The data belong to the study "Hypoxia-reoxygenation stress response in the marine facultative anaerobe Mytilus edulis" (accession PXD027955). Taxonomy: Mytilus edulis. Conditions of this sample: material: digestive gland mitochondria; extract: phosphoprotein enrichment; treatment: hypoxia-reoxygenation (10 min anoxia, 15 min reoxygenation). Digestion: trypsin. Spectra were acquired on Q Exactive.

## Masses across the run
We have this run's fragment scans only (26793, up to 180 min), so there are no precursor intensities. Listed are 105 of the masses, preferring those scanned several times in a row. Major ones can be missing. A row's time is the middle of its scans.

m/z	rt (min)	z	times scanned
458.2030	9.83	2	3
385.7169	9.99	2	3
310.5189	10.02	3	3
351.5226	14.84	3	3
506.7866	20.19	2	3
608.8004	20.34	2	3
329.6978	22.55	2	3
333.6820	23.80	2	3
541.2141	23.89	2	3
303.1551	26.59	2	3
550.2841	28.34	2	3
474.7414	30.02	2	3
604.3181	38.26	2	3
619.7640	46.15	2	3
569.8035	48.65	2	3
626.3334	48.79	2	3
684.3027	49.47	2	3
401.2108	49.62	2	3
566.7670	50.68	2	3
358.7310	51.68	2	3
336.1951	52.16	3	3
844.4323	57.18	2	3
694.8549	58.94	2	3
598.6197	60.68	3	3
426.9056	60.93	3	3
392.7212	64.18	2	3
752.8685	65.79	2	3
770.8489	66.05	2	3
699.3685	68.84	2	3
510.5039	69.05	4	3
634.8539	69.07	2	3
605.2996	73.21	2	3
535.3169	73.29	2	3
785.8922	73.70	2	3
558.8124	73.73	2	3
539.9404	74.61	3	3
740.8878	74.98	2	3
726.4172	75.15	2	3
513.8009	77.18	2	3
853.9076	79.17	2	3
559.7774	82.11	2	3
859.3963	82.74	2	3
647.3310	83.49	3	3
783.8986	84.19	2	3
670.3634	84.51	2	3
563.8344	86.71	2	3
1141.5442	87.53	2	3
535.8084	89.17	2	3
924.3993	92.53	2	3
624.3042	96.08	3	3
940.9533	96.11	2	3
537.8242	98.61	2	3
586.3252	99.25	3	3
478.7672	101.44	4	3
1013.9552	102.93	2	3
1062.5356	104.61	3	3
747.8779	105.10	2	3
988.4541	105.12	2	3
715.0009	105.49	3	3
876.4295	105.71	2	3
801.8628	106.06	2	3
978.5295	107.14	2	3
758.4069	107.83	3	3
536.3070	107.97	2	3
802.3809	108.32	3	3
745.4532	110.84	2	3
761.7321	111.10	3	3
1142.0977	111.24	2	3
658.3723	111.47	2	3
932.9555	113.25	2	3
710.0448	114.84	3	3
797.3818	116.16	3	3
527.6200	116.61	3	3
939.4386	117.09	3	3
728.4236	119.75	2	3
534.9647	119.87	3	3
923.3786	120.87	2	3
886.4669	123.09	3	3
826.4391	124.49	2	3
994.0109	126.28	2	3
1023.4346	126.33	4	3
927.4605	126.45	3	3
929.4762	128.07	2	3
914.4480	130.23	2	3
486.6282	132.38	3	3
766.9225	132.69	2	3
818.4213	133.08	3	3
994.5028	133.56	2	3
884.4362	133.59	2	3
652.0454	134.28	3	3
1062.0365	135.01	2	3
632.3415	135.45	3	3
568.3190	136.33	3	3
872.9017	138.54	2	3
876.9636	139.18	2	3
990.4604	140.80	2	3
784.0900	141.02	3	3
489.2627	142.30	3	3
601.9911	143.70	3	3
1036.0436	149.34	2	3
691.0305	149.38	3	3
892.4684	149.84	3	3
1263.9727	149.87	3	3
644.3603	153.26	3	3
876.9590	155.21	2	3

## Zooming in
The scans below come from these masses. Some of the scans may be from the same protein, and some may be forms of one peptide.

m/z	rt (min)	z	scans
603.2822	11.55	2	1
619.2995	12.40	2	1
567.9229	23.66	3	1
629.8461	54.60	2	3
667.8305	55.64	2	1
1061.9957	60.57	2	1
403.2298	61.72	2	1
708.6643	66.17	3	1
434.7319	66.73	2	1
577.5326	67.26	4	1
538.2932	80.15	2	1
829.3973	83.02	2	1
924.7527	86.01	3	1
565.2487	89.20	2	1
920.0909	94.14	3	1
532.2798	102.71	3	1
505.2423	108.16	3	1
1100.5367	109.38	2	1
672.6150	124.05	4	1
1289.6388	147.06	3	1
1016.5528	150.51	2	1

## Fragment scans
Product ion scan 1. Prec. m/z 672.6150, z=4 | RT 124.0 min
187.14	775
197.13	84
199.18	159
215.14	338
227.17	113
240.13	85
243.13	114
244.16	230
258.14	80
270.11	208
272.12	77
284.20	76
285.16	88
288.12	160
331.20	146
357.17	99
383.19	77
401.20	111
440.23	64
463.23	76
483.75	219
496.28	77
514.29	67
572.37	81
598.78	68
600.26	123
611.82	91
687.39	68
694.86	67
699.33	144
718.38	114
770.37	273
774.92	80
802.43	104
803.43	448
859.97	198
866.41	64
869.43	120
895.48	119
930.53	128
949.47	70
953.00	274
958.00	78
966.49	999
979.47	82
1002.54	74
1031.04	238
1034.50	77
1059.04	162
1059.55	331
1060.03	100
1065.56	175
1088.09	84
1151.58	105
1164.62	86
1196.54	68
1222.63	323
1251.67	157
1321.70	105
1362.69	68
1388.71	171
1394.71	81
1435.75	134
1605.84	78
Call: GTELLLGVDALGLNVYEKDDKLSPK
Confidence: 0.99
Fragment assignments:
187.14	775	unknown
197.13	84	unknown
199.18	159	internal-LL-CO
215.14	338	internal-EL-CO
227.17	113	internal-LL
240.13	85	internal-EK-H2O
243.13	114	internal-EL
244.16	230	y2
258.14	80	internal-EK
270.11	208	b3-H2O
272.12	77	internal-GVD
284.20	76	internal-LLG
285.16	88	internal-GLN
288.12	160	b3
331.20	146	y3
357.17	99	internal-DALG
383.19	77	b4-H2O
401.20	111	b4
440.23	64	unknown
463.23	76	unknown
483.75	219	unknown
496.28	77	b5-H2O
514.29	67	b5
572.37	81	y5
598.78	68	unknown
600.26	123	unknown
611.82	91	y10++
687.39	68	unknown
694.86	67	unknown
699.33	144	unknown
718.38	114	y12++
770.37	273	unknown
774.92	80	y13++
802.43	104	y7
803.43	448	y14++
859.97	198	y15++
866.41	64	unknown
869.43	120	unknown
895.48	119	y16++
930.53	128	y8
949.47	70	unknown
953.00	274	y17++
958.00	78	unknown
966.49	999	unknown
979.47	82	unknown
1002.54	74	y18++
1031.04	238	y19++
1034.50	77	unknown
1059.04	162	unknown
1059.55	331	unknown
1060.03	100	unknown
1065.56	175	unknown
1088.09	84	unknown
1151.58	105	unknown
1164.62	86	unknown
1196.54	68	unknown
1222.63	323	y10
1251.67	157	unknown
1321.70	105	y11
1362.69	68	unknown
1388.71	171	unknown
1394.71	81	unknown
1435.75	134	y12
1605.84	78	y14

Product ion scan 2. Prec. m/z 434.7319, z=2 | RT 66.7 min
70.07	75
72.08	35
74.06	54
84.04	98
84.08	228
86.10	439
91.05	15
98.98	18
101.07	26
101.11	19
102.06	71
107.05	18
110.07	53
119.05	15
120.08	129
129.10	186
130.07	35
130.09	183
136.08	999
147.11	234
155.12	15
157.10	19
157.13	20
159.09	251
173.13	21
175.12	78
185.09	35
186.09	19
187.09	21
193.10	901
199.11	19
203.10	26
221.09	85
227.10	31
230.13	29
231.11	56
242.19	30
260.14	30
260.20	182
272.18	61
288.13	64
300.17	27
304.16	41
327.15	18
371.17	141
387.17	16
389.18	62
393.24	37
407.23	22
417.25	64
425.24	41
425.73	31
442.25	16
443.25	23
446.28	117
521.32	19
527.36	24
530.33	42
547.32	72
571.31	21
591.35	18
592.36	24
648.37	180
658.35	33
Call: GYTTWLK
Confidence: 0.99
Fragment assignments:
70.07	75	unknown
72.08	35	unknown
74.06	54	immonium T
84.04	98	unknown
84.08	228	immonium K-NH3
86.10	439	immonium L/I
91.05	15	unknown
98.98	18	unknown
101.07	26	unknown
101.11	19	immonium K
102.06	71	unknown
107.05	18	unknown
110.07	53	unknown
119.05	15	unknown
120.08	129	unknown
129.10	186	y1-H2O
130.07	35	unknown
130.09	183	y1-NH3
136.08	999	immonium Y
147.11	234	y1
155.12	15	unknown
157.10	19	unknown
157.13	20	unknown
159.09	251	immonium W
173.13	21	unknown
175.12	78	unknown
185.09	35	internal-TT-H2O
186.09	19	unknown
187.09	21	unknown
193.10	901	a2
199.11	19	unknown
203.10	26	internal-TT
221.09	85	b2
227.10	31	unknown
230.13	29	unknown
231.11	56	unknown
242.19	30	y2-H2O
260.14	30	internal-TW-CO
260.20	182	y2
272.18	61	internal-WL-CO
288.13	64	internal-TW
300.17	27	internal-WL
304.16	41	unknown
327.15	18	unknown
371.17	141	internal-TTW-H2O
387.17	16	unknown
389.18	62	internal-TTW
393.24	37	unknown
407.23	22	unknown
417.25	64	unknown
425.24	41	unknown
425.73	31	precursor-H2O++
442.25	16	unknown
443.25	23	unknown
446.28	117	y3
521.32	19	unknown
527.36	24	unknown
530.33	42	unknown
547.32	72	y4
571.31	21	unknown
591.35	18	unknown
592.36	24	unknown
648.37	180	y5
658.35	33	unknown

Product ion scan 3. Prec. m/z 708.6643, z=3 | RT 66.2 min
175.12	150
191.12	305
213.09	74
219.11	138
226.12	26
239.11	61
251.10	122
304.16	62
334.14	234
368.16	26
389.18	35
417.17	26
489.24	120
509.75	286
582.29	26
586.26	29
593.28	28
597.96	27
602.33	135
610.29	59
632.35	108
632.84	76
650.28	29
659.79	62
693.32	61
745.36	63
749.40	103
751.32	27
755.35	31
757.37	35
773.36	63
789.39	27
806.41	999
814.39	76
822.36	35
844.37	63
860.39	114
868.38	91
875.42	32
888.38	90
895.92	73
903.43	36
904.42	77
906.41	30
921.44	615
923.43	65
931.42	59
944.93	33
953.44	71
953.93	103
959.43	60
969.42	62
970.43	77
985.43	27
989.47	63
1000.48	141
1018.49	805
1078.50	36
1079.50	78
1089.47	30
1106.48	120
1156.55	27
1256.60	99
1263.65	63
Call: FADYNKETHPN[+0.9840]GFLANER
Confidence: 0.99
Fragment assignments:
175.12	150	y1
191.12	305	a2
213.09	74	internal-PN[+0.9840]
219.11	138	b2
226.12	26	unknown
239.11	61	internal-TH
251.10	122	unknown
304.16	62	y2
334.14	234	b3
368.16	26	unknown
389.18	35	unknown
417.17	26	internal-PN[+0.9840]GF
489.24	120	y4
509.75	286	y9++
582.29	26	unknown
586.26	29	unknown
593.28	28	unknown
597.96	27	unknown
602.33	135	y5
610.29	59	unknown
632.35	108	unknown
632.84	76	unknown
650.28	29	unknown
659.79	62	b11++
693.32	61	y12++
745.36	63	unknown
749.40	103	unknown
751.32	27	unknown
755.35	31	unknown
757.37	35	y13++
773.36	63	unknown
789.39	27	y7-NH3
806.41	999	y7
814.39	76	y14++
822.36	35	unknown
844.37	63	unknown
860.39	114	unknown
868.38	91	b7
875.42	32	unknown
888.38	90	unknown
895.92	73	y15++
903.43	36	y8-H2O
904.42	77	unknown
906.41	30	unknown
921.44	615	y8
923.43	65	unknown
931.42	59	unknown
944.93	33	y16-NH3++
953.44	71	y16++
953.93	103	y16++ 13C
959.43	60	unknown
969.42	62	b8
970.43	77	unknown
985.43	27	unknown
989.47	63	unknown
1000.48	141	y9-H2O
1018.49	805	y9
1078.50	36	unknown
1079.50	78	unknown
1089.47	30	unknown
1106.48	120	b9
1156.55	27	unknown
1256.60	99	y11
1263.65	63	unknown

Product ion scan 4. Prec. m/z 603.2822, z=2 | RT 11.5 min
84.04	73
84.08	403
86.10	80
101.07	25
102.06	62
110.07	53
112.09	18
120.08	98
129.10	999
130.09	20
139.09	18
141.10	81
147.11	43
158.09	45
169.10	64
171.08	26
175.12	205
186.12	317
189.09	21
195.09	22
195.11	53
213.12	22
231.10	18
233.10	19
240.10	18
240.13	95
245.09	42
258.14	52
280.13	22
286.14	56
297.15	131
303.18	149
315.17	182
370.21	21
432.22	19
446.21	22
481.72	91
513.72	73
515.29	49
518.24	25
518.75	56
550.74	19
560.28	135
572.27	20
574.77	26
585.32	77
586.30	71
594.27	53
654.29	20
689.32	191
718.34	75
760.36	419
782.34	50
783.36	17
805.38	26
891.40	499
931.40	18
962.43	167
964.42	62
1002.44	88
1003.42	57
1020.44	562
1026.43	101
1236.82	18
Call: GKEMAEQEQR
Confidence: 0.99
Fragment assignments:
84.04	73	immonium E-H2O
84.08	403	immonium K-NH3
86.10	80	unknown
101.07	25	immonium Q
102.06	62	immonium E
110.07	53	unknown
112.09	18	immonium R-NH3
120.08	98	unknown
129.10	999	unknown
130.09	20	unknown
139.09	18	unknown
141.10	81	unknown
147.11	43	unknown
158.09	45	y1-NH3
169.10	64	b2-NH3
171.08	26	unknown
175.12	205	y1
186.12	317	b2
189.09	21	unknown
195.09	22	unknown
195.11	53	unknown
213.12	22	unknown
231.10	18	unknown
233.10	19	unknown
240.10	18	unknown
240.13	95	internal-KE-H2O
245.09	42	unknown
258.14	52	internal-KE
280.13	22	unknown
286.14	56	unknown
297.15	131	b3-H2O
303.18	149	y2
315.17	182	b3
370.21	21	unknown
432.22	19	y3
446.21	22	b4
481.72	91	unknown
513.72	73	unknown
515.29	49	unknown
518.24	25	unknown
518.75	56	unknown
550.74	19	unknown
560.28	135	y4
572.27	20	unknown
574.77	26	y9++
585.32	77	unknown
586.30	71	unknown
594.27	53	precursor-H2O++
654.29	20	unknown
689.32	191	y5
718.34	75	unknown
760.36	419	y6
782.34	50	unknown
783.36	17	unknown
805.38	26	unknown
891.40	499	y7
931.40	18	unknown
962.43	167	unknown
964.42	62	unknown
1002.44	88	y8-H2O
1003.42	57	y8-NH3
1020.44	562	y8
1026.43	101	unknown
1236.82	18	unknown

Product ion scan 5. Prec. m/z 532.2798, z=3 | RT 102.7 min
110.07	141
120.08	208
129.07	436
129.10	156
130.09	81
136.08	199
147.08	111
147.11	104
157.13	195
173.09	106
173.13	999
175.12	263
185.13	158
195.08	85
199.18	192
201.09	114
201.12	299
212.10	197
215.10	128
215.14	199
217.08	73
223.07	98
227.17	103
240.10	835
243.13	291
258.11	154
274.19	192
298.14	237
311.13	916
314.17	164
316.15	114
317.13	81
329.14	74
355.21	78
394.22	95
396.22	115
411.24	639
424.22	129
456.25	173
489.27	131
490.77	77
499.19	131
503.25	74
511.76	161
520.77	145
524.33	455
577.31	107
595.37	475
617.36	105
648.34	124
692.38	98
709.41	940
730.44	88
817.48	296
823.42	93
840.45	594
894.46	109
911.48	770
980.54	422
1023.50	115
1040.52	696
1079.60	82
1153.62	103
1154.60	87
Call: EQALIEAMNAIHVR
Confidence: 0.90
Fragment assignments:
110.07	141	immonium H
120.08	208	unknown
129.07	436	unknown
129.10	156	unknown
130.09	81	unknown
136.08	199	unknown
147.08	111	unknown
147.11	104	unknown
157.13	195	internal-AL-CO
173.09	106	internal-EA-CO
173.13	999	unknown
175.12	263	y1
185.13	158	internal-AL
195.08	85	unknown
199.18	192	internal-LI-CO
201.09	114	internal-EA
201.12	299	unknown
212.10	197	unknown
215.10	128	unknown
215.14	199	internal-IE-CO
217.08	73	unknown
223.07	98	unknown
227.17	103	internal-LI
240.10	835	b2-H2O
243.13	291	internal-IE
258.11	154	b2
274.19	192	y2
298.14	237	unknown
311.13	916	b3-H2O
314.17	164	internal-IEA
316.15	114	unknown
317.13	81	internal-AMN
329.14	74	b3
355.21	78	y6++
394.22	95	y3-NH3
396.22	115	unknown
411.24	639	y3
424.22	129	b4-H2O
456.25	173	y8++
489.27	131	y13+++
490.77	77	unknown
499.19	131	unknown
503.25	74	unknown
511.76	161	y9-H2O++
520.77	145	y9++
524.33	455	y4
577.31	107	y10++
595.37	475	y5
617.36	105	unknown
648.34	124	unknown
692.38	98	y6-NH3
709.41	940	y6
730.44	88	unknown
817.48	296	unknown
823.42	93	y7-NH3
840.45	594	y7
894.46	109	y8-NH3
911.48	770	y8
980.54	422	unknown
1023.50	115	y9-NH3
1040.52	696	y9
1079.60	82	unknown
1153.62	103	y10
1154.60	87	unknown

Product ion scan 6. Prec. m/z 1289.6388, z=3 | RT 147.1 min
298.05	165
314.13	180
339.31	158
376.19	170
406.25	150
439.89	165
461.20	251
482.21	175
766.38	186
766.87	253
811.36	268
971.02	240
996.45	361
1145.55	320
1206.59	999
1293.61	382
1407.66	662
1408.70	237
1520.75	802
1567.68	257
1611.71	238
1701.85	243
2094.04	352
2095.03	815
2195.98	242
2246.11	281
Call: LC[+57.0215]TELKDDAVSLADAVAPTDFILNSPIGQSDGEIYK selected as M+1
Confidence: 0.90
Fragment assignments:
298.05	165	unknown
314.13	180	internal-PTD
339.31	158	unknown
376.19	170	internal-DFI
406.25	150	unknown
439.89	165	unknown
461.20	251	unknown
482.21	175	unknown
766.38	186	b14++
766.87	253	unknown
811.36	268	unknown
971.02	240	unknown
996.45	361	y9
1145.55	320	b10
1206.59	999	y11
1293.61	382	y12
1407.66	662	y13
1408.70	237	unknown
1520.75	802	y14
1567.68	257	unknown
1611.71	238	unknown
1701.85	243	b16
2094.04	352	y19
2095.03	815	y19 13C
2195.98	242	unknown
2246.11	281	y21-H2O

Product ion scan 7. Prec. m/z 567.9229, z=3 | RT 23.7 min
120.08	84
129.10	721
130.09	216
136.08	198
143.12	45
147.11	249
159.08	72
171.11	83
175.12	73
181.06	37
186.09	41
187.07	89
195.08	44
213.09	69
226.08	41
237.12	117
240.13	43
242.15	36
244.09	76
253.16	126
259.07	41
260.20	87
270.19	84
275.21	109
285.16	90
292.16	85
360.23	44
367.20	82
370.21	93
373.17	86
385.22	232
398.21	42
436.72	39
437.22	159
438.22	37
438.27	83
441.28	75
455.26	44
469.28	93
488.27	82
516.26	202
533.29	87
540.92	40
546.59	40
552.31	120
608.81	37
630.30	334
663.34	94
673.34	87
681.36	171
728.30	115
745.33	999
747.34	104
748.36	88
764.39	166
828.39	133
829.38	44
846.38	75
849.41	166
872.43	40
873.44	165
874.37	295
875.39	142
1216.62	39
Call: LRDMNDEM[+15.9949]ENYKK
Confidence: 0.99
Fragment assignments:
120.08	84	unknown
129.10	721	y1-H2O
130.09	216	y1-NH3
136.08	198	immonium Y
143.12	45	unknown
147.11	249	y1
159.08	72	unknown
171.11	83	unknown
175.12	73	unknown
181.06	37	unknown
186.09	41	unknown
187.07	89	unknown
195.08	44	unknown
213.09	69	unknown
226.08	41	internal-EN-H2O
237.12	117	unknown
240.13	43	unknown
242.15	36	unknown
244.09	76	internal-EN
253.16	126	b2-NH3
259.07	41	unknown
260.20	87	unknown
270.19	84	b2
275.21	109	y2
285.16	90	unknown
292.16	85	internal-YK
360.23	44	unknown
367.20	82	unknown
370.21	93	unknown
373.17	86	b6++
385.22	232	b3
398.21	42	unknown
436.72	39	unknown
437.22	159	unknown
438.22	37	unknown
438.27	83	y3
441.28	75	unknown
455.26	44	unknown
469.28	93	unknown
488.27	82	a4
516.26	202	b4
533.29	87	unknown
540.92	40	unknown
546.59	40	precursor-CH4SO+++
552.31	120	y4
608.81	37	unknown
630.30	334	b5
663.34	94	y5-H2O
673.34	87	unknown
681.36	171	y5
728.30	115	b6-NH3
745.33	999	b6
747.34	104	unknown
748.36	88	unknown
764.39	166	y6-CH4SO
828.39	133	y6
829.38	44	unknown
846.38	75	a7
849.41	166	unknown
872.43	40	unknown
873.44	165	unknown
874.37	295	b7
875.39	142	unknown
1216.62	39	unknown

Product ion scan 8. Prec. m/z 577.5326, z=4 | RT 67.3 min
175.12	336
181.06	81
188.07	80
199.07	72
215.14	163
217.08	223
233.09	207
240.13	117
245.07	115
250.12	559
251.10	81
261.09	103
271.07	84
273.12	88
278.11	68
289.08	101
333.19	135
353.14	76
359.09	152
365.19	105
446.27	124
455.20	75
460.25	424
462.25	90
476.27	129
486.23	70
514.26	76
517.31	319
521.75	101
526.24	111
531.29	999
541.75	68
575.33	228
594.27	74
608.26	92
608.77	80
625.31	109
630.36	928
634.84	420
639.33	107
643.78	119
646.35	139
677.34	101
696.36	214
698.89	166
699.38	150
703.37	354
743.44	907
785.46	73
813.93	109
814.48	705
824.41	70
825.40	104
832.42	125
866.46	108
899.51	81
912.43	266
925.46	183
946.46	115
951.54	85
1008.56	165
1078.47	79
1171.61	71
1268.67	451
Call: no peptide assigned
Seems to contain ions of: LNHPLPLNEGEALASR (3+), giving y1 at 175.12 | y3 at 333.19 | b3 at 365.19 | y4 at 446.27 | y5 at 517.31 | b5 at 575.33 | y6 at 646.35 | y7 at 703.37 | b7 at 785.46 | y8 at 832.42 | b8 at 899.51 | y9 at 946.46

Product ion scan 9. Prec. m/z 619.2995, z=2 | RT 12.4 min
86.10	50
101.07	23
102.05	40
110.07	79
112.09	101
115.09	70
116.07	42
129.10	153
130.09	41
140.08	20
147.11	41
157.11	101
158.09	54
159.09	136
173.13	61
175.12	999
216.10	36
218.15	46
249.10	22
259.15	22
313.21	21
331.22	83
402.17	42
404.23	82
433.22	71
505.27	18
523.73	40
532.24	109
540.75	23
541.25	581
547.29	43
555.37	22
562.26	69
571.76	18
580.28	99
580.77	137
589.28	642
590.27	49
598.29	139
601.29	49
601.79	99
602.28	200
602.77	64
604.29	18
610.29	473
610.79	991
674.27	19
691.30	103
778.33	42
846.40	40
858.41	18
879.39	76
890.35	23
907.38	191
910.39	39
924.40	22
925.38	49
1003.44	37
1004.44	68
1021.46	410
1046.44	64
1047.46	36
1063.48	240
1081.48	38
Call: RFEEESERR
Confidence: 0.99
Fragment assignments:
86.10	50	unknown
101.07	23	unknown
102.05	40	immonium E
110.07	79	unknown
112.09	101	immonium R-NH3
115.09	70	unknown
116.07	42	unknown
129.10	153	unknown
130.09	41	unknown
140.08	20	unknown
147.11	41	unknown
157.11	101	y1-H2O
158.09	54	y1-NH3
159.09	136	unknown
173.13	61	unknown
175.12	999	y1
216.10	36	unknown
218.15	46	unknown
249.10	22	unknown
259.15	22	unknown
313.21	21	y2-H2O
331.22	83	y2
402.17	42	unknown
404.23	82	unknown
433.22	71	b3
505.27	18	unknown
523.73	40	b8-NH3++
532.24	109	b8++
540.75	23	unknown
541.25	581	y8++
547.29	43	y4
555.37	22	unknown
562.26	69	b4
571.76	18	unknown
580.28	99	unknown
580.77	137	unknown
589.28	642	unknown
590.27	49	unknown
598.29	139	unknown
601.29	49	unknown
601.79	99	unknown
602.28	200	unknown
602.77	64	unknown
604.29	18	unknown
610.29	473	precursor-H2O++
610.79	991	precursor-NH3++
674.27	19	b5-NH3
691.30	103	b5
778.33	42	b6
846.40	40	unknown
858.41	18	unknown
879.39	76	a7
890.35	23	b7-NH3
907.38	191	b7
910.39	39	unknown
924.40	22	unknown
925.38	49	unknown
1003.44	37	unknown
1004.44	68	unknown
1021.46	410	unknown
1046.44	64	b8-NH3
1047.46	36	unknown
1063.48	240	b8
1081.48	38	y8

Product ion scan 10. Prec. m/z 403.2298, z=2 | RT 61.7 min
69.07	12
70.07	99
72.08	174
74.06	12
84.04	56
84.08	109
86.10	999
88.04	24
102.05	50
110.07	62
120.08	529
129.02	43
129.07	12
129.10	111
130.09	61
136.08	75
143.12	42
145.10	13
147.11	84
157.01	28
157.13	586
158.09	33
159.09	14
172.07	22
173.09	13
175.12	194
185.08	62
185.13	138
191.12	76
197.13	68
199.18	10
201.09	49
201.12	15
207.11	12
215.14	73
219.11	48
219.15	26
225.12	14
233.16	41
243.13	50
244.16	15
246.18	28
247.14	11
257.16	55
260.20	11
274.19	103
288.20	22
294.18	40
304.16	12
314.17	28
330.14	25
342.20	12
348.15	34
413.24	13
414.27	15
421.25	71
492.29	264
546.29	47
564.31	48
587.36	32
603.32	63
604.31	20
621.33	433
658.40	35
Call: ALEAFVR
Confidence: 0.90
Fragment assignments:
69.07	12	unknown
70.07	99	unknown
72.08	174	immonium V
74.06	12	unknown
84.04	56	immonium E-H2O
84.08	109	unknown
86.10	999	immonium L/I
88.04	24	unknown
102.05	50	immonium E
110.07	62	unknown
120.08	529	immonium F
129.02	43	unknown
129.07	12	unknown
129.10	111	unknown
130.09	61	unknown
136.08	75	unknown
143.12	42	unknown
145.10	13	unknown
147.11	84	unknown
157.01	28	unknown
157.13	586	a2
158.09	33	y1-NH3
159.09	14	unknown
172.07	22	unknown
173.09	13	internal-EA-CO
175.12	194	y1
185.08	62	unknown
185.13	138	b2
191.12	76	internal-AF-CO
197.13	68	unknown
199.18	10	unknown
201.09	49	internal-EA
201.12	15	unknown
207.11	12	unknown
215.14	73	internal-LE-CO
219.11	48	internal-AF
219.15	26	internal-FV-CO
225.12	14	internal-LE-H2O
233.16	41	unknown
243.13	50	internal-LE
244.16	15	unknown
246.18	28	unknown
247.14	11	internal-FV
257.16	55	y2-NH3
260.20	11	unknown
274.19	103	y2
288.20	22	unknown
294.18	40	unknown
304.16	12	unknown
314.17	28	b3
330.14	25	internal-EAF-H2O
342.20	12	unknown
348.15	34	internal-EAF
413.24	13	unknown
414.27	15	unknown
421.25	71	y3
492.29	264	y4
546.29	47	unknown
564.31	48	unknown
587.36	32	unknown
603.32	63	y5-H2O
604.31	20	unknown
621.33	433	y5
658.40	35	unknown

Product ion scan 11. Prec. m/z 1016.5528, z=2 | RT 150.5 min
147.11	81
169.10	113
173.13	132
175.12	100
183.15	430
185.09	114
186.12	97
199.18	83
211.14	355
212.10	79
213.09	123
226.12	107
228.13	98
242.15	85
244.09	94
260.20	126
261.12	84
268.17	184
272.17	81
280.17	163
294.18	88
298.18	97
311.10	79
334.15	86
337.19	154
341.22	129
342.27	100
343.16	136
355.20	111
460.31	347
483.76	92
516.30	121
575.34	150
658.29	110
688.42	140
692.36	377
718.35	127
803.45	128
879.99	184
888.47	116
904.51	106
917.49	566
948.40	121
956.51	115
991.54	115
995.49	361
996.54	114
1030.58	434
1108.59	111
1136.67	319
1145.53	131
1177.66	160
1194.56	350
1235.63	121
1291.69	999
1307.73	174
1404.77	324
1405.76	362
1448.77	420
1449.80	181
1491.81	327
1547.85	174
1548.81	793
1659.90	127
Call: VSSPLGSINFLNDLDSLLK
Confidence: 0.99
Fragment assignments:
147.11	81	y1
169.10	113	b2-H2O
173.13	132	unknown
175.12	100	unknown
183.15	430	unknown
185.09	114	unknown
186.12	97	unknown
199.18	83	unknown
211.14	355	unknown
212.10	79	unknown
213.09	123	unknown
226.12	107	unknown
228.13	98	unknown
242.15	85	unknown
244.09	94	unknown
260.20	126	y2
261.12	84	unknown
268.17	184	internal-PLG
272.17	81	unknown
280.17	163	internal-SPL-H2O
294.18	88	unknown
298.18	97	internal-SPL
311.10	79	unknown
334.15	86	unknown
337.19	154	unknown
341.22	129	unknown
342.27	100	unknown
343.16	136	internal-LND
355.20	111	internal-SPLG
460.31	347	y4
483.76	92	unknown
516.30	121	unknown
575.34	150	y5
658.29	110	unknown
688.42	140	y6
692.36	377	unknown
718.35	127	unknown
803.45	128	y7
879.99	184	y16++
888.47	116	unknown
904.51	106	unknown
917.49	566	y8
948.40	121	unknown
956.51	115	unknown
991.54	115	unknown
995.49	361	unknown
996.54	114	unknown
1030.58	434	y9
1108.59	111	unknown
1136.67	319	unknown
1145.53	131	unknown
1177.66	160	y10
1194.56	350	unknown
1235.63	121	unknown
1291.69	999	y11
1307.73	174	unknown
1404.77	324	y12
1405.76	362	unknown
1448.77	420	unknown
1449.80	181	unknown
1491.81	327	y13
1547.85	174	unknown
1548.81	793	y14
1659.90	127	unknown

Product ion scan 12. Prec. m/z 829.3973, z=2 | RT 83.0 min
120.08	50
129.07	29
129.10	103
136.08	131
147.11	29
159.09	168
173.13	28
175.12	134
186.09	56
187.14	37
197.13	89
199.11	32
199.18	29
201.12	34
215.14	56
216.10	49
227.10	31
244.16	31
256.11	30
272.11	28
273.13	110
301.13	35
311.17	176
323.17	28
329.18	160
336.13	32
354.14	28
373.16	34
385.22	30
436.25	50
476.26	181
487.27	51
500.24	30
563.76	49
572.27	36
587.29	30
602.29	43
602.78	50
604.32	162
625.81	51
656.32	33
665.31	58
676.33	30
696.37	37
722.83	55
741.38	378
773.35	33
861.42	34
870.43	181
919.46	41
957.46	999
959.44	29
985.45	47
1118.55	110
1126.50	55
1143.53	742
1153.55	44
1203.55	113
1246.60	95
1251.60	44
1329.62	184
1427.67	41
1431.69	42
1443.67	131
Call: ITNWWSEHQGMLR
Confidence: 0.99
Fragment assignments:
120.08	50	unknown
129.07	29	unknown
129.10	103	unknown
136.08	131	unknown
147.11	29	unknown
159.09	168	immonium W
173.13	28	unknown
175.12	134	y1
186.09	56	internal-QG
187.14	37	a2
197.13	89	b2-H2O
199.11	32	unknown
199.18	29	unknown
201.12	34	unknown
215.14	56	b2
216.10	49	internal-TN
227.10	31	unknown
244.16	31	unknown
256.11	30	unknown
272.11	28	unknown
273.13	110	internal-NW-CO
301.13	35	internal-NW
311.17	176	b3-H2O
323.17	28	unknown
329.18	160	b3
336.13	32	internal-SEH-H2O
354.14	28	internal-SEH
373.16	34	internal-WW
385.22	30	unknown
436.25	50	unknown
476.26	181	y4
487.27	51	unknown
500.24	30	unknown
563.76	49	y9-NH3++
572.27	36	y9++
587.29	30	y5-NH3
602.29	43	unknown
602.78	50	unknown
604.32	162	y5
625.81	51	unknown
656.32	33	unknown
665.31	58	y10++
676.33	30	unknown
696.37	37	unknown
722.83	55	unknown
741.38	378	y6
773.35	33	unknown
861.42	34	unknown
870.43	181	y7
919.46	41	unknown
957.46	999	y8
959.44	29	unknown
985.45	47	unknown
1118.55	110	unknown
1126.50	55	y9-NH3
1143.53	742	y9
1153.55	44	unknown
1203.55	113	unknown
1246.60	95	unknown
1251.60	44	unknown
1329.62	184	y10
1427.67	41	unknown
1431.69	42	unknown
1443.67	131	y11

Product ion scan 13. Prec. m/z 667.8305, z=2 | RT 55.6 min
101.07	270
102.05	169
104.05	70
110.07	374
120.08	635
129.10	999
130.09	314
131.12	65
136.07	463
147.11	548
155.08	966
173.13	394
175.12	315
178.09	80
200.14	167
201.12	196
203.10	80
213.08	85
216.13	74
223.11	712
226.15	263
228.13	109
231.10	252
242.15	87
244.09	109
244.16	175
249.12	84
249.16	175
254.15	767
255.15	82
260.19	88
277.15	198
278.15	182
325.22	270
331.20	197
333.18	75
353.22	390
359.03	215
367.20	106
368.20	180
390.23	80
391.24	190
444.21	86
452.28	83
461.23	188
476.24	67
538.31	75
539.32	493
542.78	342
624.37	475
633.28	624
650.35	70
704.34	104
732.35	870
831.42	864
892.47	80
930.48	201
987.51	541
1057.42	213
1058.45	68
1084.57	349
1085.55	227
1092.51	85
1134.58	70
Call: SYPGVVVGDQGEK
Confidence: 0.99
Fragment assignments:
101.07	270	immonium Q
102.05	169	immonium E
104.05	70	unknown
110.07	374	unknown
120.08	635	unknown
129.10	999	y1-H2O
130.09	314	y1-NH3
131.12	65	unknown
136.07	463	immonium Y
147.11	548	y1
155.08	966	unknown
173.13	394	unknown
175.12	315	unknown
178.09	80	unknown
200.14	167	unknown
201.12	196	unknown
203.10	80	unknown
213.08	85	unknown
216.13	74	unknown
223.11	712	a2
226.15	263	unknown
228.13	109	unknown
231.10	252	unknown
242.15	87	unknown
244.09	109	unknown
244.16	175	unknown
249.12	84	unknown
249.16	175	unknown
254.15	767	internal-PGV
255.15	82	unknown
260.19	88	unknown
277.15	198	unknown
278.15	182	unknown
325.22	270	unknown
331.20	197	unknown
333.18	75	y3
353.22	390	internal-PGVV
359.03	215	unknown
367.20	106	unknown
368.20	180	unknown
390.23	80	unknown
391.24	190	unknown
444.21	86	y4-NH3
452.28	83	internal-PGVVV
461.23	188	y4
476.24	67	unknown
538.31	75	unknown
539.32	493	unknown
542.78	342	y11++
624.37	475	unknown
633.28	624	y6
650.35	70	unknown
704.34	104	unknown
732.35	870	y7
831.42	864	y8
892.47	80	unknown
930.48	201	y9
987.51	541	y10
1057.42	213	unknown
1058.45	68	unknown
1084.57	349	y11
1085.55	227	unknown
1092.51	85	unknown
1134.58	70	unknown

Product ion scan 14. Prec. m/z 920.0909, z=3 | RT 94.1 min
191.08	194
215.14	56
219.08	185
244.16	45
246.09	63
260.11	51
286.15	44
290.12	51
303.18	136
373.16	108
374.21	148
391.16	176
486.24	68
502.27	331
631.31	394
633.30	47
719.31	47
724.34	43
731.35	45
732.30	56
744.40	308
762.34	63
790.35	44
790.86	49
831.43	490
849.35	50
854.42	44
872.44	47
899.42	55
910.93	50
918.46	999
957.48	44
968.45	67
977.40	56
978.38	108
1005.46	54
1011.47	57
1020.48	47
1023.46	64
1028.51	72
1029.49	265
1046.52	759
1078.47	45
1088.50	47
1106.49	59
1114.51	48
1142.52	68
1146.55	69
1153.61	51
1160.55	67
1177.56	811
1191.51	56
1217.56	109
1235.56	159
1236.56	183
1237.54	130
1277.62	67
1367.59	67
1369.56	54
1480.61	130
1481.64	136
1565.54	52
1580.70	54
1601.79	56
Call: SMATLEEKESEMNVMQSSLEQAQR selected as M+2
Confidence: 0.99
Fragment assignments:
191.08	194	a2
215.14	56	internal-TL
219.08	185	b2
244.16	45	unknown
246.09	63	internal-MN
260.11	51	internal-MQ
286.15	44	y2-NH3
290.12	51	b3
303.18	136	y2
373.16	108	b4-H2O
374.21	148	y3
391.16	176	b4
486.24	68	b5-H2O
502.27	331	y4
631.31	394	y5
633.30	47	unknown
719.31	47	unknown
724.34	43	unknown
731.35	45	unknown
732.30	56	b13-NH3++
744.40	308	y6
762.34	63	b7
790.35	44	b14++
790.86	49	unknown
831.43	490	y7
849.35	50	unknown
854.42	44	unknown
872.44	47	unknown
899.42	55	unknown
910.93	50	unknown
918.46	999	y8
957.48	44	unknown
968.45	67	unknown
977.40	56	unknown
978.38	108	unknown
1005.46	54	unknown
1011.47	57	unknown
1020.48	47	unknown
1023.46	64	unknown
1028.51	72	y9-H2O
1029.49	265	y9-NH3
1046.52	759	y9
1078.47	45	unknown
1088.50	47	b10-H2O
1106.49	59	unknown
1114.51	48	unknown
1142.52	68	unknown
1146.55	69	unknown
1153.61	51	unknown
1160.55	67	unknown
1177.56	811	y10
1191.51	56	unknown
1217.56	109	unknown
1235.56	159	b11
1236.56	183	b11 13C
1237.54	130	unknown
1277.62	67	unknown
1367.59	67	unknown
1369.56	54	unknown
1480.61	130	b13
1481.64	136	unknown
1565.54	52	unknown
1580.70	54	unknown
1601.79	56	unknown

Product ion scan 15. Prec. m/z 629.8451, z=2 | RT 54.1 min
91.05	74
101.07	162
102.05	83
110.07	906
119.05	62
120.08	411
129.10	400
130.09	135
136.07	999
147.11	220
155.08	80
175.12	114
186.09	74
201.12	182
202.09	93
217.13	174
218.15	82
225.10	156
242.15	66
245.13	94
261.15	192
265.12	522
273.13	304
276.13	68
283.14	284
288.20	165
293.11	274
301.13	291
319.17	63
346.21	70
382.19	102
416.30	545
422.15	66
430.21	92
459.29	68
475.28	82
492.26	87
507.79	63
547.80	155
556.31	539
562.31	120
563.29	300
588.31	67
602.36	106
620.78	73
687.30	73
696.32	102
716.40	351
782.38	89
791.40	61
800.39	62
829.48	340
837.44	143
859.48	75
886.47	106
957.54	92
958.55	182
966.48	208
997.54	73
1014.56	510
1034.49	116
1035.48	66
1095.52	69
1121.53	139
Call: HYVEASLLQAK
Confidence: 0.98
Fragment assignments:
91.05	74	unknown
101.07	162	immonium Q
102.05	83	immonium E
110.07	906	immonium H
119.05	62	unknown
120.08	411	unknown
129.10	400	y1-H2O
130.09	135	y1-NH3
136.07	999	immonium Y
147.11	220	y1
155.08	80	unknown
175.12	114	unknown
186.09	74	unknown
201.12	182	y2-NH3
202.09	93	unknown
217.13	174	unknown
218.15	82	y2
225.10	156	unknown
242.15	66	unknown
245.13	94	unknown
261.15	192	unknown
265.12	522	unknown
273.13	304	a2
276.13	68	unknown
283.14	284	unknown
288.20	165	unknown
293.11	274	unknown
301.13	291	b2
319.17	63	unknown
346.21	70	y3
382.19	102	b3-H2O
416.30	545	unknown
422.15	66	unknown
430.21	92	unknown
459.29	68	y4
475.28	82	unknown
492.26	87	unknown
507.79	63	unknown
547.80	155	unknown
556.31	539	unknown
562.31	120	unknown
563.29	300	unknown
588.31	67	unknown
602.36	106	unknown
620.78	73	unknown
687.30	73	b6
696.32	102	unknown
716.40	351	unknown
782.38	89	b7-H2O
791.40	61	unknown
800.39	62	b7
829.48	340	unknown
837.44	143	unknown
859.48	75	y8
886.47	106	unknown
957.54	92	unknown
958.55	182	y9
966.48	208	unknown
997.54	73	unknown
1014.56	510	unknown
1034.49	116	unknown
1035.48	66	unknown
1095.52	69	unknown
1121.53	139	unknown
Probable second peptide in the scan: FPGQLNADLRK (2+), giving b2 at 245.13 | y3 at 416.30 | b4 at 430.21 | y5 at 602.36 | y6 at 716.40 | y7 at 829.48 | y8 at 957.54 | y9 at 1014.56

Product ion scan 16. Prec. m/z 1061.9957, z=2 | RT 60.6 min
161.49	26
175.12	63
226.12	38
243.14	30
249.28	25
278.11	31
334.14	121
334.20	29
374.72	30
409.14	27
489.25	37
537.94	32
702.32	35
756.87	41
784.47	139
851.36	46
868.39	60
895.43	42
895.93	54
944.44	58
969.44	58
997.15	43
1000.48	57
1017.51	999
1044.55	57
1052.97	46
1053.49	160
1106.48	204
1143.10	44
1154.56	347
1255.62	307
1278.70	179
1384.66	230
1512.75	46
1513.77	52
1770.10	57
Relative to scan 3, this peptide measures about 0.99 Da lighter. Shared peaks include scan 3's b3, b7, b8, b9, y1 and y4. Shifted by that mass, divided by the ion's charge: scan 3's y9 to 1017.51, y11 to 1255.62, y13++ to 756.87, y15++ to 895.43.
Call: FADYNKETHPNGFLANER
Confidence: 0.90
Fragment assignments:
161.49	26	unknown
175.12	63	y1
226.12	38	unknown
243.14	30	internal-NK
249.28	25	unknown
278.11	31	internal-YN
334.14	121	b3
334.20	29	unknown
374.72	30	unknown
409.14	27	unknown
489.25	37	y4
537.94	32	unknown
702.32	35	unknown
756.87	41	y13++
784.47	139	unknown
851.36	46	b7-NH3
868.39	60	b7
895.43	42	y15++
895.93	54	y15++ 13C
944.44	58	y16-NH3++
969.44	58	b8
997.15	43	unknown
1000.48	57	y9-NH3
1017.51	999	y9
1044.55	57	unknown
1052.97	46	unknown
1053.49	160	precursor-NH3++
1106.48	204	b9
1143.10	44	unknown
1154.56	347	y10
1255.62	307	y11
1278.70	179	unknown
1384.66	230	y12
1512.75	46	y13
1513.77	52	y13 13C
1770.10	57	unknown

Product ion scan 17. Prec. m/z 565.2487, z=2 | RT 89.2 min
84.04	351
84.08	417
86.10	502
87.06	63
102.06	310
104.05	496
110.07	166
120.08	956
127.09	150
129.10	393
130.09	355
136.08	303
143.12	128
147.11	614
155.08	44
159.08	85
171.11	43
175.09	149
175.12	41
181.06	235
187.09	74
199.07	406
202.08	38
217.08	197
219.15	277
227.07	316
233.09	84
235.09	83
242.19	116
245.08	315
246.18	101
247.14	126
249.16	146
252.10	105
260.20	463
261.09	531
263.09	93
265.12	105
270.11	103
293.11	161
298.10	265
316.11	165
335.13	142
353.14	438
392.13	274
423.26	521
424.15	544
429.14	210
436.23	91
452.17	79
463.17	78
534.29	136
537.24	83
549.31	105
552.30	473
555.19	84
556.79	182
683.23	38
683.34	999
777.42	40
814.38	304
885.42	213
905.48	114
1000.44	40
Call: EDAMMEYLK
Confidence: 0.99
Fragment assignments:
84.04	351	immonium E-H2O
84.08	417	immonium K-NH3
86.10	502	immonium L/I
87.06	63	unknown
102.06	310	a1
104.05	496	immonium M
110.07	166	unknown
120.08	956	unknown
127.09	150	unknown
129.10	393	y1-H2O
130.09	355	y1-NH3
136.08	303	immonium Y
143.12	128	unknown
147.11	614	y1
155.08	44	unknown
159.08	85	unknown
171.11	43	unknown
175.09	149	unknown
175.12	41	unknown
181.06	235	unknown
187.09	74	unknown
199.07	406	unknown
202.08	38	unknown
217.08	197	a2
219.15	277	unknown
227.07	316	b2-H2O
233.09	84	internal-ME-CO
235.09	83	internal-MM-CO
242.19	116	y2-H2O
245.08	315	b2
246.18	101	unknown
247.14	126	unknown
249.16	146	unknown
252.10	105	unknown
260.20	463	y2
261.09	531	internal-ME
263.09	93	internal-MM
265.12	105	internal-EY-CO
270.11	103	unknown
293.11	161	internal-EY
298.10	265	b3-H2O
316.11	165	b3
335.13	142	unknown
353.14	438	unknown
392.13	274	internal-MME
423.26	521	y3
424.15	544	internal-MEY
429.14	210	b4-H2O
436.23	91	unknown
452.17	79	unknown
463.17	78	internal-AMME
534.29	136	y4-H2O
537.24	83	internal-MEYL
549.31	105	unknown
552.30	473	y4
555.19	84	internal-MMEY
556.79	182	unknown
683.23	38	unknown
683.34	999	y5
777.42	40	unknown
814.38	304	y6
885.42	213	y7
905.48	114	unknown
1000.44	40	y8

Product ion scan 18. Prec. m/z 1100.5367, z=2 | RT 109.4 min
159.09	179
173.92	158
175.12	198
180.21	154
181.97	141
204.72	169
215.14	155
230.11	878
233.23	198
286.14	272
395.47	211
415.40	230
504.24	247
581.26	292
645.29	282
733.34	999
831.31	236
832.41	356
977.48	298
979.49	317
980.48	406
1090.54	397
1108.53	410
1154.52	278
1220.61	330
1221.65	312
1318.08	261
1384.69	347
Call: TQLGEGETYLQFVTQQDNK selected as M+1
Confidence: 0.90
Fragment assignments:
159.09	179	unknown
173.92	158	unknown
175.12	198	unknown
180.21	154	unknown
181.97	141	unknown
204.72	169	unknown
215.14	155	unknown
230.11	878	b2
233.23	198	unknown
286.14	272	unknown
395.47	211	unknown
415.40	230	unknown
504.24	247	y4
581.26	292	unknown
645.29	282	unknown
733.34	999	y6
831.31	236	unknown
832.41	356	y7
977.48	298	unknown
979.49	317	unknown
980.48	406	unknown
1090.54	397	unknown
1108.53	410	unknown
1154.52	278	unknown
1220.61	330	y10
1221.65	312	unknown
1318.08	261	unknown
1384.69	347	unknown

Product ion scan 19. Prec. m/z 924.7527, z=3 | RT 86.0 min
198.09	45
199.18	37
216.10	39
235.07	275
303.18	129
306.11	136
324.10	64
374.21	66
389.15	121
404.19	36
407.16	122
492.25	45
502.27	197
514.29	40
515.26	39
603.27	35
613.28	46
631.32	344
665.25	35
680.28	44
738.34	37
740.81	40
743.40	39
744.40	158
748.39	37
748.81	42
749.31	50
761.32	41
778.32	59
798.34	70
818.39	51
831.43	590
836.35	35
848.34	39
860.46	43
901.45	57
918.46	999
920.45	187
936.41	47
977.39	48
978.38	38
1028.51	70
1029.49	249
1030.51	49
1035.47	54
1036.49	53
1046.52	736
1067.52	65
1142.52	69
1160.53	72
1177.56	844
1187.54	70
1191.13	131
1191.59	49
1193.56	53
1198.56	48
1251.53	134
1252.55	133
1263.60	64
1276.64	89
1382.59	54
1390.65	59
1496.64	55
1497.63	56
Call: SM[+15.9949]ATLEEKESEMNVMQSSLEQAQR
Confidence: 0.99
Fragment assignments:
198.09	45	internal-QS-H2O
199.18	37	unknown
216.10	39	internal-QS
235.07	275	b2
303.18	129	y2
306.11	136	b3
324.10	64	unknown
374.21	66	y3
389.15	121	b4-H2O
404.19	36	unknown
407.16	122	b4
492.25	45	unknown
502.27	197	y4
514.29	40	unknown
515.26	39	unknown
603.27	35	unknown
613.28	46	unknown
631.32	344	y5
665.25	35	unknown
680.28	44	unknown
738.34	37	unknown
740.81	40	unknown
743.40	39	unknown
744.40	158	y6
748.39	37	unknown
748.81	42	b13++
749.31	50	b13++ 13C
761.32	41	unknown
778.32	59	b7
798.34	70	b14++
818.39	51	unknown
831.43	590	y7
836.35	35	unknown
848.34	39	unknown
860.46	43	unknown
901.45	57	unknown
918.46	999	y8
920.45	187	unknown
936.41	47	unknown
977.39	48	unknown
978.38	38	unknown
1028.51	70	y9-H2O
1029.49	249	y9-NH3
1030.51	49	unknown
1035.47	54	b9
1036.49	53	unknown
1046.52	736	y9
1067.52	65	unknown
1142.52	69	unknown
1160.53	72	y10-NH3
1177.56	844	y10
1187.54	70	b11-CH4SO
1191.13	131	unknown
1191.59	49	unknown
1193.56	53	unknown
1198.56	48	unknown
1251.53	134	b11
1252.55	133	unknown
1263.60	64	unknown
1276.64	89	y11
1382.59	54	unknown
1390.65	59	unknown
1496.64	55	unknown
1497.63	56	unknown

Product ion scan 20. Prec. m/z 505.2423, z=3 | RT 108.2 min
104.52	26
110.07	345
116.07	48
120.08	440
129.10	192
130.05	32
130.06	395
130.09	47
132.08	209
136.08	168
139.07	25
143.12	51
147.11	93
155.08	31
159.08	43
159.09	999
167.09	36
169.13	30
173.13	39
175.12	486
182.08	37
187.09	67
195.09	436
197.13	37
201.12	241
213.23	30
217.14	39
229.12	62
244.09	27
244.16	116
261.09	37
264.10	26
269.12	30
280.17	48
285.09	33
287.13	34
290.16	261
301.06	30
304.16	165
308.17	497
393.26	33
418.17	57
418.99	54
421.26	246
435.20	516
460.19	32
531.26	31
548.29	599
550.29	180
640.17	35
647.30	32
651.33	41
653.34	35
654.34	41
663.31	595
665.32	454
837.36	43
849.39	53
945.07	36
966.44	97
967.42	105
Call: HGIIEDWDLMER
Confidence: 0.99
Fragment assignments:
104.52	26	unknown
110.07	345	immonium H
116.07	48	unknown
120.08	440	unknown
129.10	192	unknown
130.05	32	unknown
130.06	395	unknown
130.09	47	unknown
132.08	209	unknown
136.08	168	unknown
139.07	25	unknown
143.12	51	unknown
147.11	93	unknown
155.08	31	unknown
159.08	43	unknown
159.09	999	immonium W
167.09	36	a2
169.13	30	unknown
173.13	39	unknown
175.12	486	y1
182.08	37	unknown
187.09	67	unknown
195.09	436	b2
197.13	37	unknown
201.12	241	internal-DL-CO
213.23	30	unknown
217.14	39	unknown
229.12	62	internal-DL
244.09	27	unknown
244.16	116	unknown
261.09	37	internal-ME
264.10	26	unknown
269.12	30	unknown
280.17	48	a3
285.09	33	unknown
287.13	34	y2-NH3
290.16	261	b3-H2O
301.06	30	unknown
304.16	165	y2
308.17	497	b3
393.26	33	a4
418.17	57	y3-NH3
418.99	54	unknown
421.26	246	b4
435.20	516	y3
460.19	32	unknown
531.26	31	y4-NH3
548.29	599	y4
550.29	180	b5
640.17	35	unknown
647.30	32	b6-H2O
651.33	41	unknown
653.34	35	unknown
654.34	41	unknown
663.31	595	y5
665.32	454	b6
837.36	43	unknown
849.39	53	y6
945.07	36	unknown
966.44	97	b8
967.42	105	unknown

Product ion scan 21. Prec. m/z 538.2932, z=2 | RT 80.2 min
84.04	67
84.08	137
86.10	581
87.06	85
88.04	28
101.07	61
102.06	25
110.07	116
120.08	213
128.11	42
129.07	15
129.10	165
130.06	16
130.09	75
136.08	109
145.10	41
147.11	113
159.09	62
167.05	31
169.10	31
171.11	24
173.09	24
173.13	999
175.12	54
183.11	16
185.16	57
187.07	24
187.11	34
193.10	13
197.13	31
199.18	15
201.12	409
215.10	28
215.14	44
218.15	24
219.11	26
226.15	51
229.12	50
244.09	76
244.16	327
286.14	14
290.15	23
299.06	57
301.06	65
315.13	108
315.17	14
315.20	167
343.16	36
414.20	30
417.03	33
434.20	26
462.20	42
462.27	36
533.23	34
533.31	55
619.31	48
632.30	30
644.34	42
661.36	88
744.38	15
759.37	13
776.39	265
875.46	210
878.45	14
Call: SLVDQAFAPK
Confidence: 0.99
Fragment assignments:
84.04	67	immonium Q-NH3
84.08	137	immonium K-NH3
86.10	581	immonium L/I
87.06	85	unknown
88.04	28	immonium D
101.07	61	immonium Q
102.06	25	unknown
110.07	116	unknown
120.08	213	immonium F
128.11	42	unknown
129.07	15	unknown
129.10	165	y1-H2O
130.06	16	unknown
130.09	75	y1-NH3
136.08	109	unknown
145.10	41	unknown
147.11	113	y1
159.09	62	unknown
167.05	31	unknown
169.10	31	internal-AP
171.11	24	unknown
173.09	24	unknown
173.13	999	a2
175.12	54	unknown
183.11	16	b2-H2O
185.16	57	unknown
187.07	24	unknown
187.11	34	internal-VD-CO
193.10	13	unknown
197.13	31	unknown
199.18	15	unknown
201.12	409	b2
215.10	28	internal-VD
215.14	44	unknown
218.15	24	unknown
219.11	26	internal-AF
226.15	51	y2-H2O
229.12	50	unknown
244.09	76	internal-DQ
244.16	327	y2
286.14	14	unknown
290.15	23	internal-AFA
299.06	57	unknown
301.06	65	unknown
315.13	108	internal-DQA
315.17	14	unknown
315.20	167	y3
343.16	36	internal-VDQ
414.20	30	internal-VDQA
417.03	33	unknown
434.20	26	unknown
462.20	42	internal-DQAF
462.27	36	y4
533.23	34	unknown
533.31	55	y5
619.31	48	unknown
632.30	30	unknown
644.34	42	y6-NH3
661.36	88	y6
744.38	15	unknown
759.37	13	y7-NH3
776.39	265	y7
875.46	210	y8
878.45	14	unknown

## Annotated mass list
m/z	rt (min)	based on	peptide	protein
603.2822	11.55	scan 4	GKEMAEQEQR	RDX (A0A8S3T3C9)
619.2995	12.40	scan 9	RFEEESERR	RDX (A0A8S3T3C9)
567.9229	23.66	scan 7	LRDMNDEM[+15.9949]ENYKK	RDX (A0A8S3T3C9)
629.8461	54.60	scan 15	HYVEASLLQAK	TTC7 (A0A8S3VAK3)
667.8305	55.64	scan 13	SYPGVVVGDQGEK	acyl-CoA oxidase (A0A8S3TUX9)
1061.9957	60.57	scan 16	FADYNKETHPNGFLANER	RDX (A0A8S3T3C9)
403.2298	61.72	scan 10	ALEAFVR	TTC7 (A0A8S3VAK3)
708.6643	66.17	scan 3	FADYNKETHPN[+0.9840]GFLANER	RDX (A0A8S3T3C9)
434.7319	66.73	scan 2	GYTTWLK	RDX (A0A8S3T3C9)
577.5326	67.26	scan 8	unknown	-
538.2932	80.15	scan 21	SLVDQAFAPK	Four and a half LIM domains protein 5,Four and a half LIM domains protein 1,Four and a half LIM domains protein 2,Four and a half LIM domains protein 3,Protein espinas (A0A8S3QQN0)
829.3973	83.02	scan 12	ITNWWSEHQGMLR	RDX (A0A8S3T3C9)
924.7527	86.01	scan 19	SM[+15.9949]ATLEEKESEMNVMQSSLEQAQR	RDX (A0A8S3T3C9)
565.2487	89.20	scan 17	EDAMMEYLK	RDX (A0A8S3T3C9)
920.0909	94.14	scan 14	SMATLEEKESEMNVMQSSLEQAQR selected as M+2	RDX (A0A8S3T3C9)
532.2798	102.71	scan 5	EQALIEAMNAIHVR	RDX (A0A8S3T3C9)
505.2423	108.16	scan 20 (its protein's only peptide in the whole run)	HGIIEDWDLMER	THBS2S (A0A8S3VH63) (rests on one peptide)
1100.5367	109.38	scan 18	TQLGEGETYLQFVTQQDNK selected as M+1	TTC7 (A0A8S3VAK3)
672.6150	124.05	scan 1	GTELLLGVDALGLNVYEKDDKLSPK	RDX (A0A8S3T3C9)
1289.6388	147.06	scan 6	LC[+57.0215]TELKDDAVSLADAVAPTDFILNSPIGQSDGEIYK selected as M+1	acyl-CoA oxidase (A0A8S3TUX9)
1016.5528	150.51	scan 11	VSSPLGSINFLNDLDSLLK	acyl-CoA oxidase (A0A8S3TUX9)

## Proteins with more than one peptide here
- Scans 1, 2, 3, 4, 5, 7, 9, 12, 14, 16, 17 and 19: 10 peptides of RDX (MEDL_36806, A0A8S3T3C9). These scans cover residues 54-60, 134-151, 172-193, 213-237, 346-377, 424-447 and 453-466 of its 605 residues.
- Scans 6, 11 and 13: 3 peptides of acyl-CoA oxidase (MEDL_49844, A0A8S3TUX9). These scans cover residues 73-85, 313-331 and 467-502 of its 536 residues.
- Scans 10, 15 and 18: 3 peptides of TTC7 (MEDL_64937, A0A8S3VAK3). These scans cover residues 72-101 and 450-456 of its 799 residues.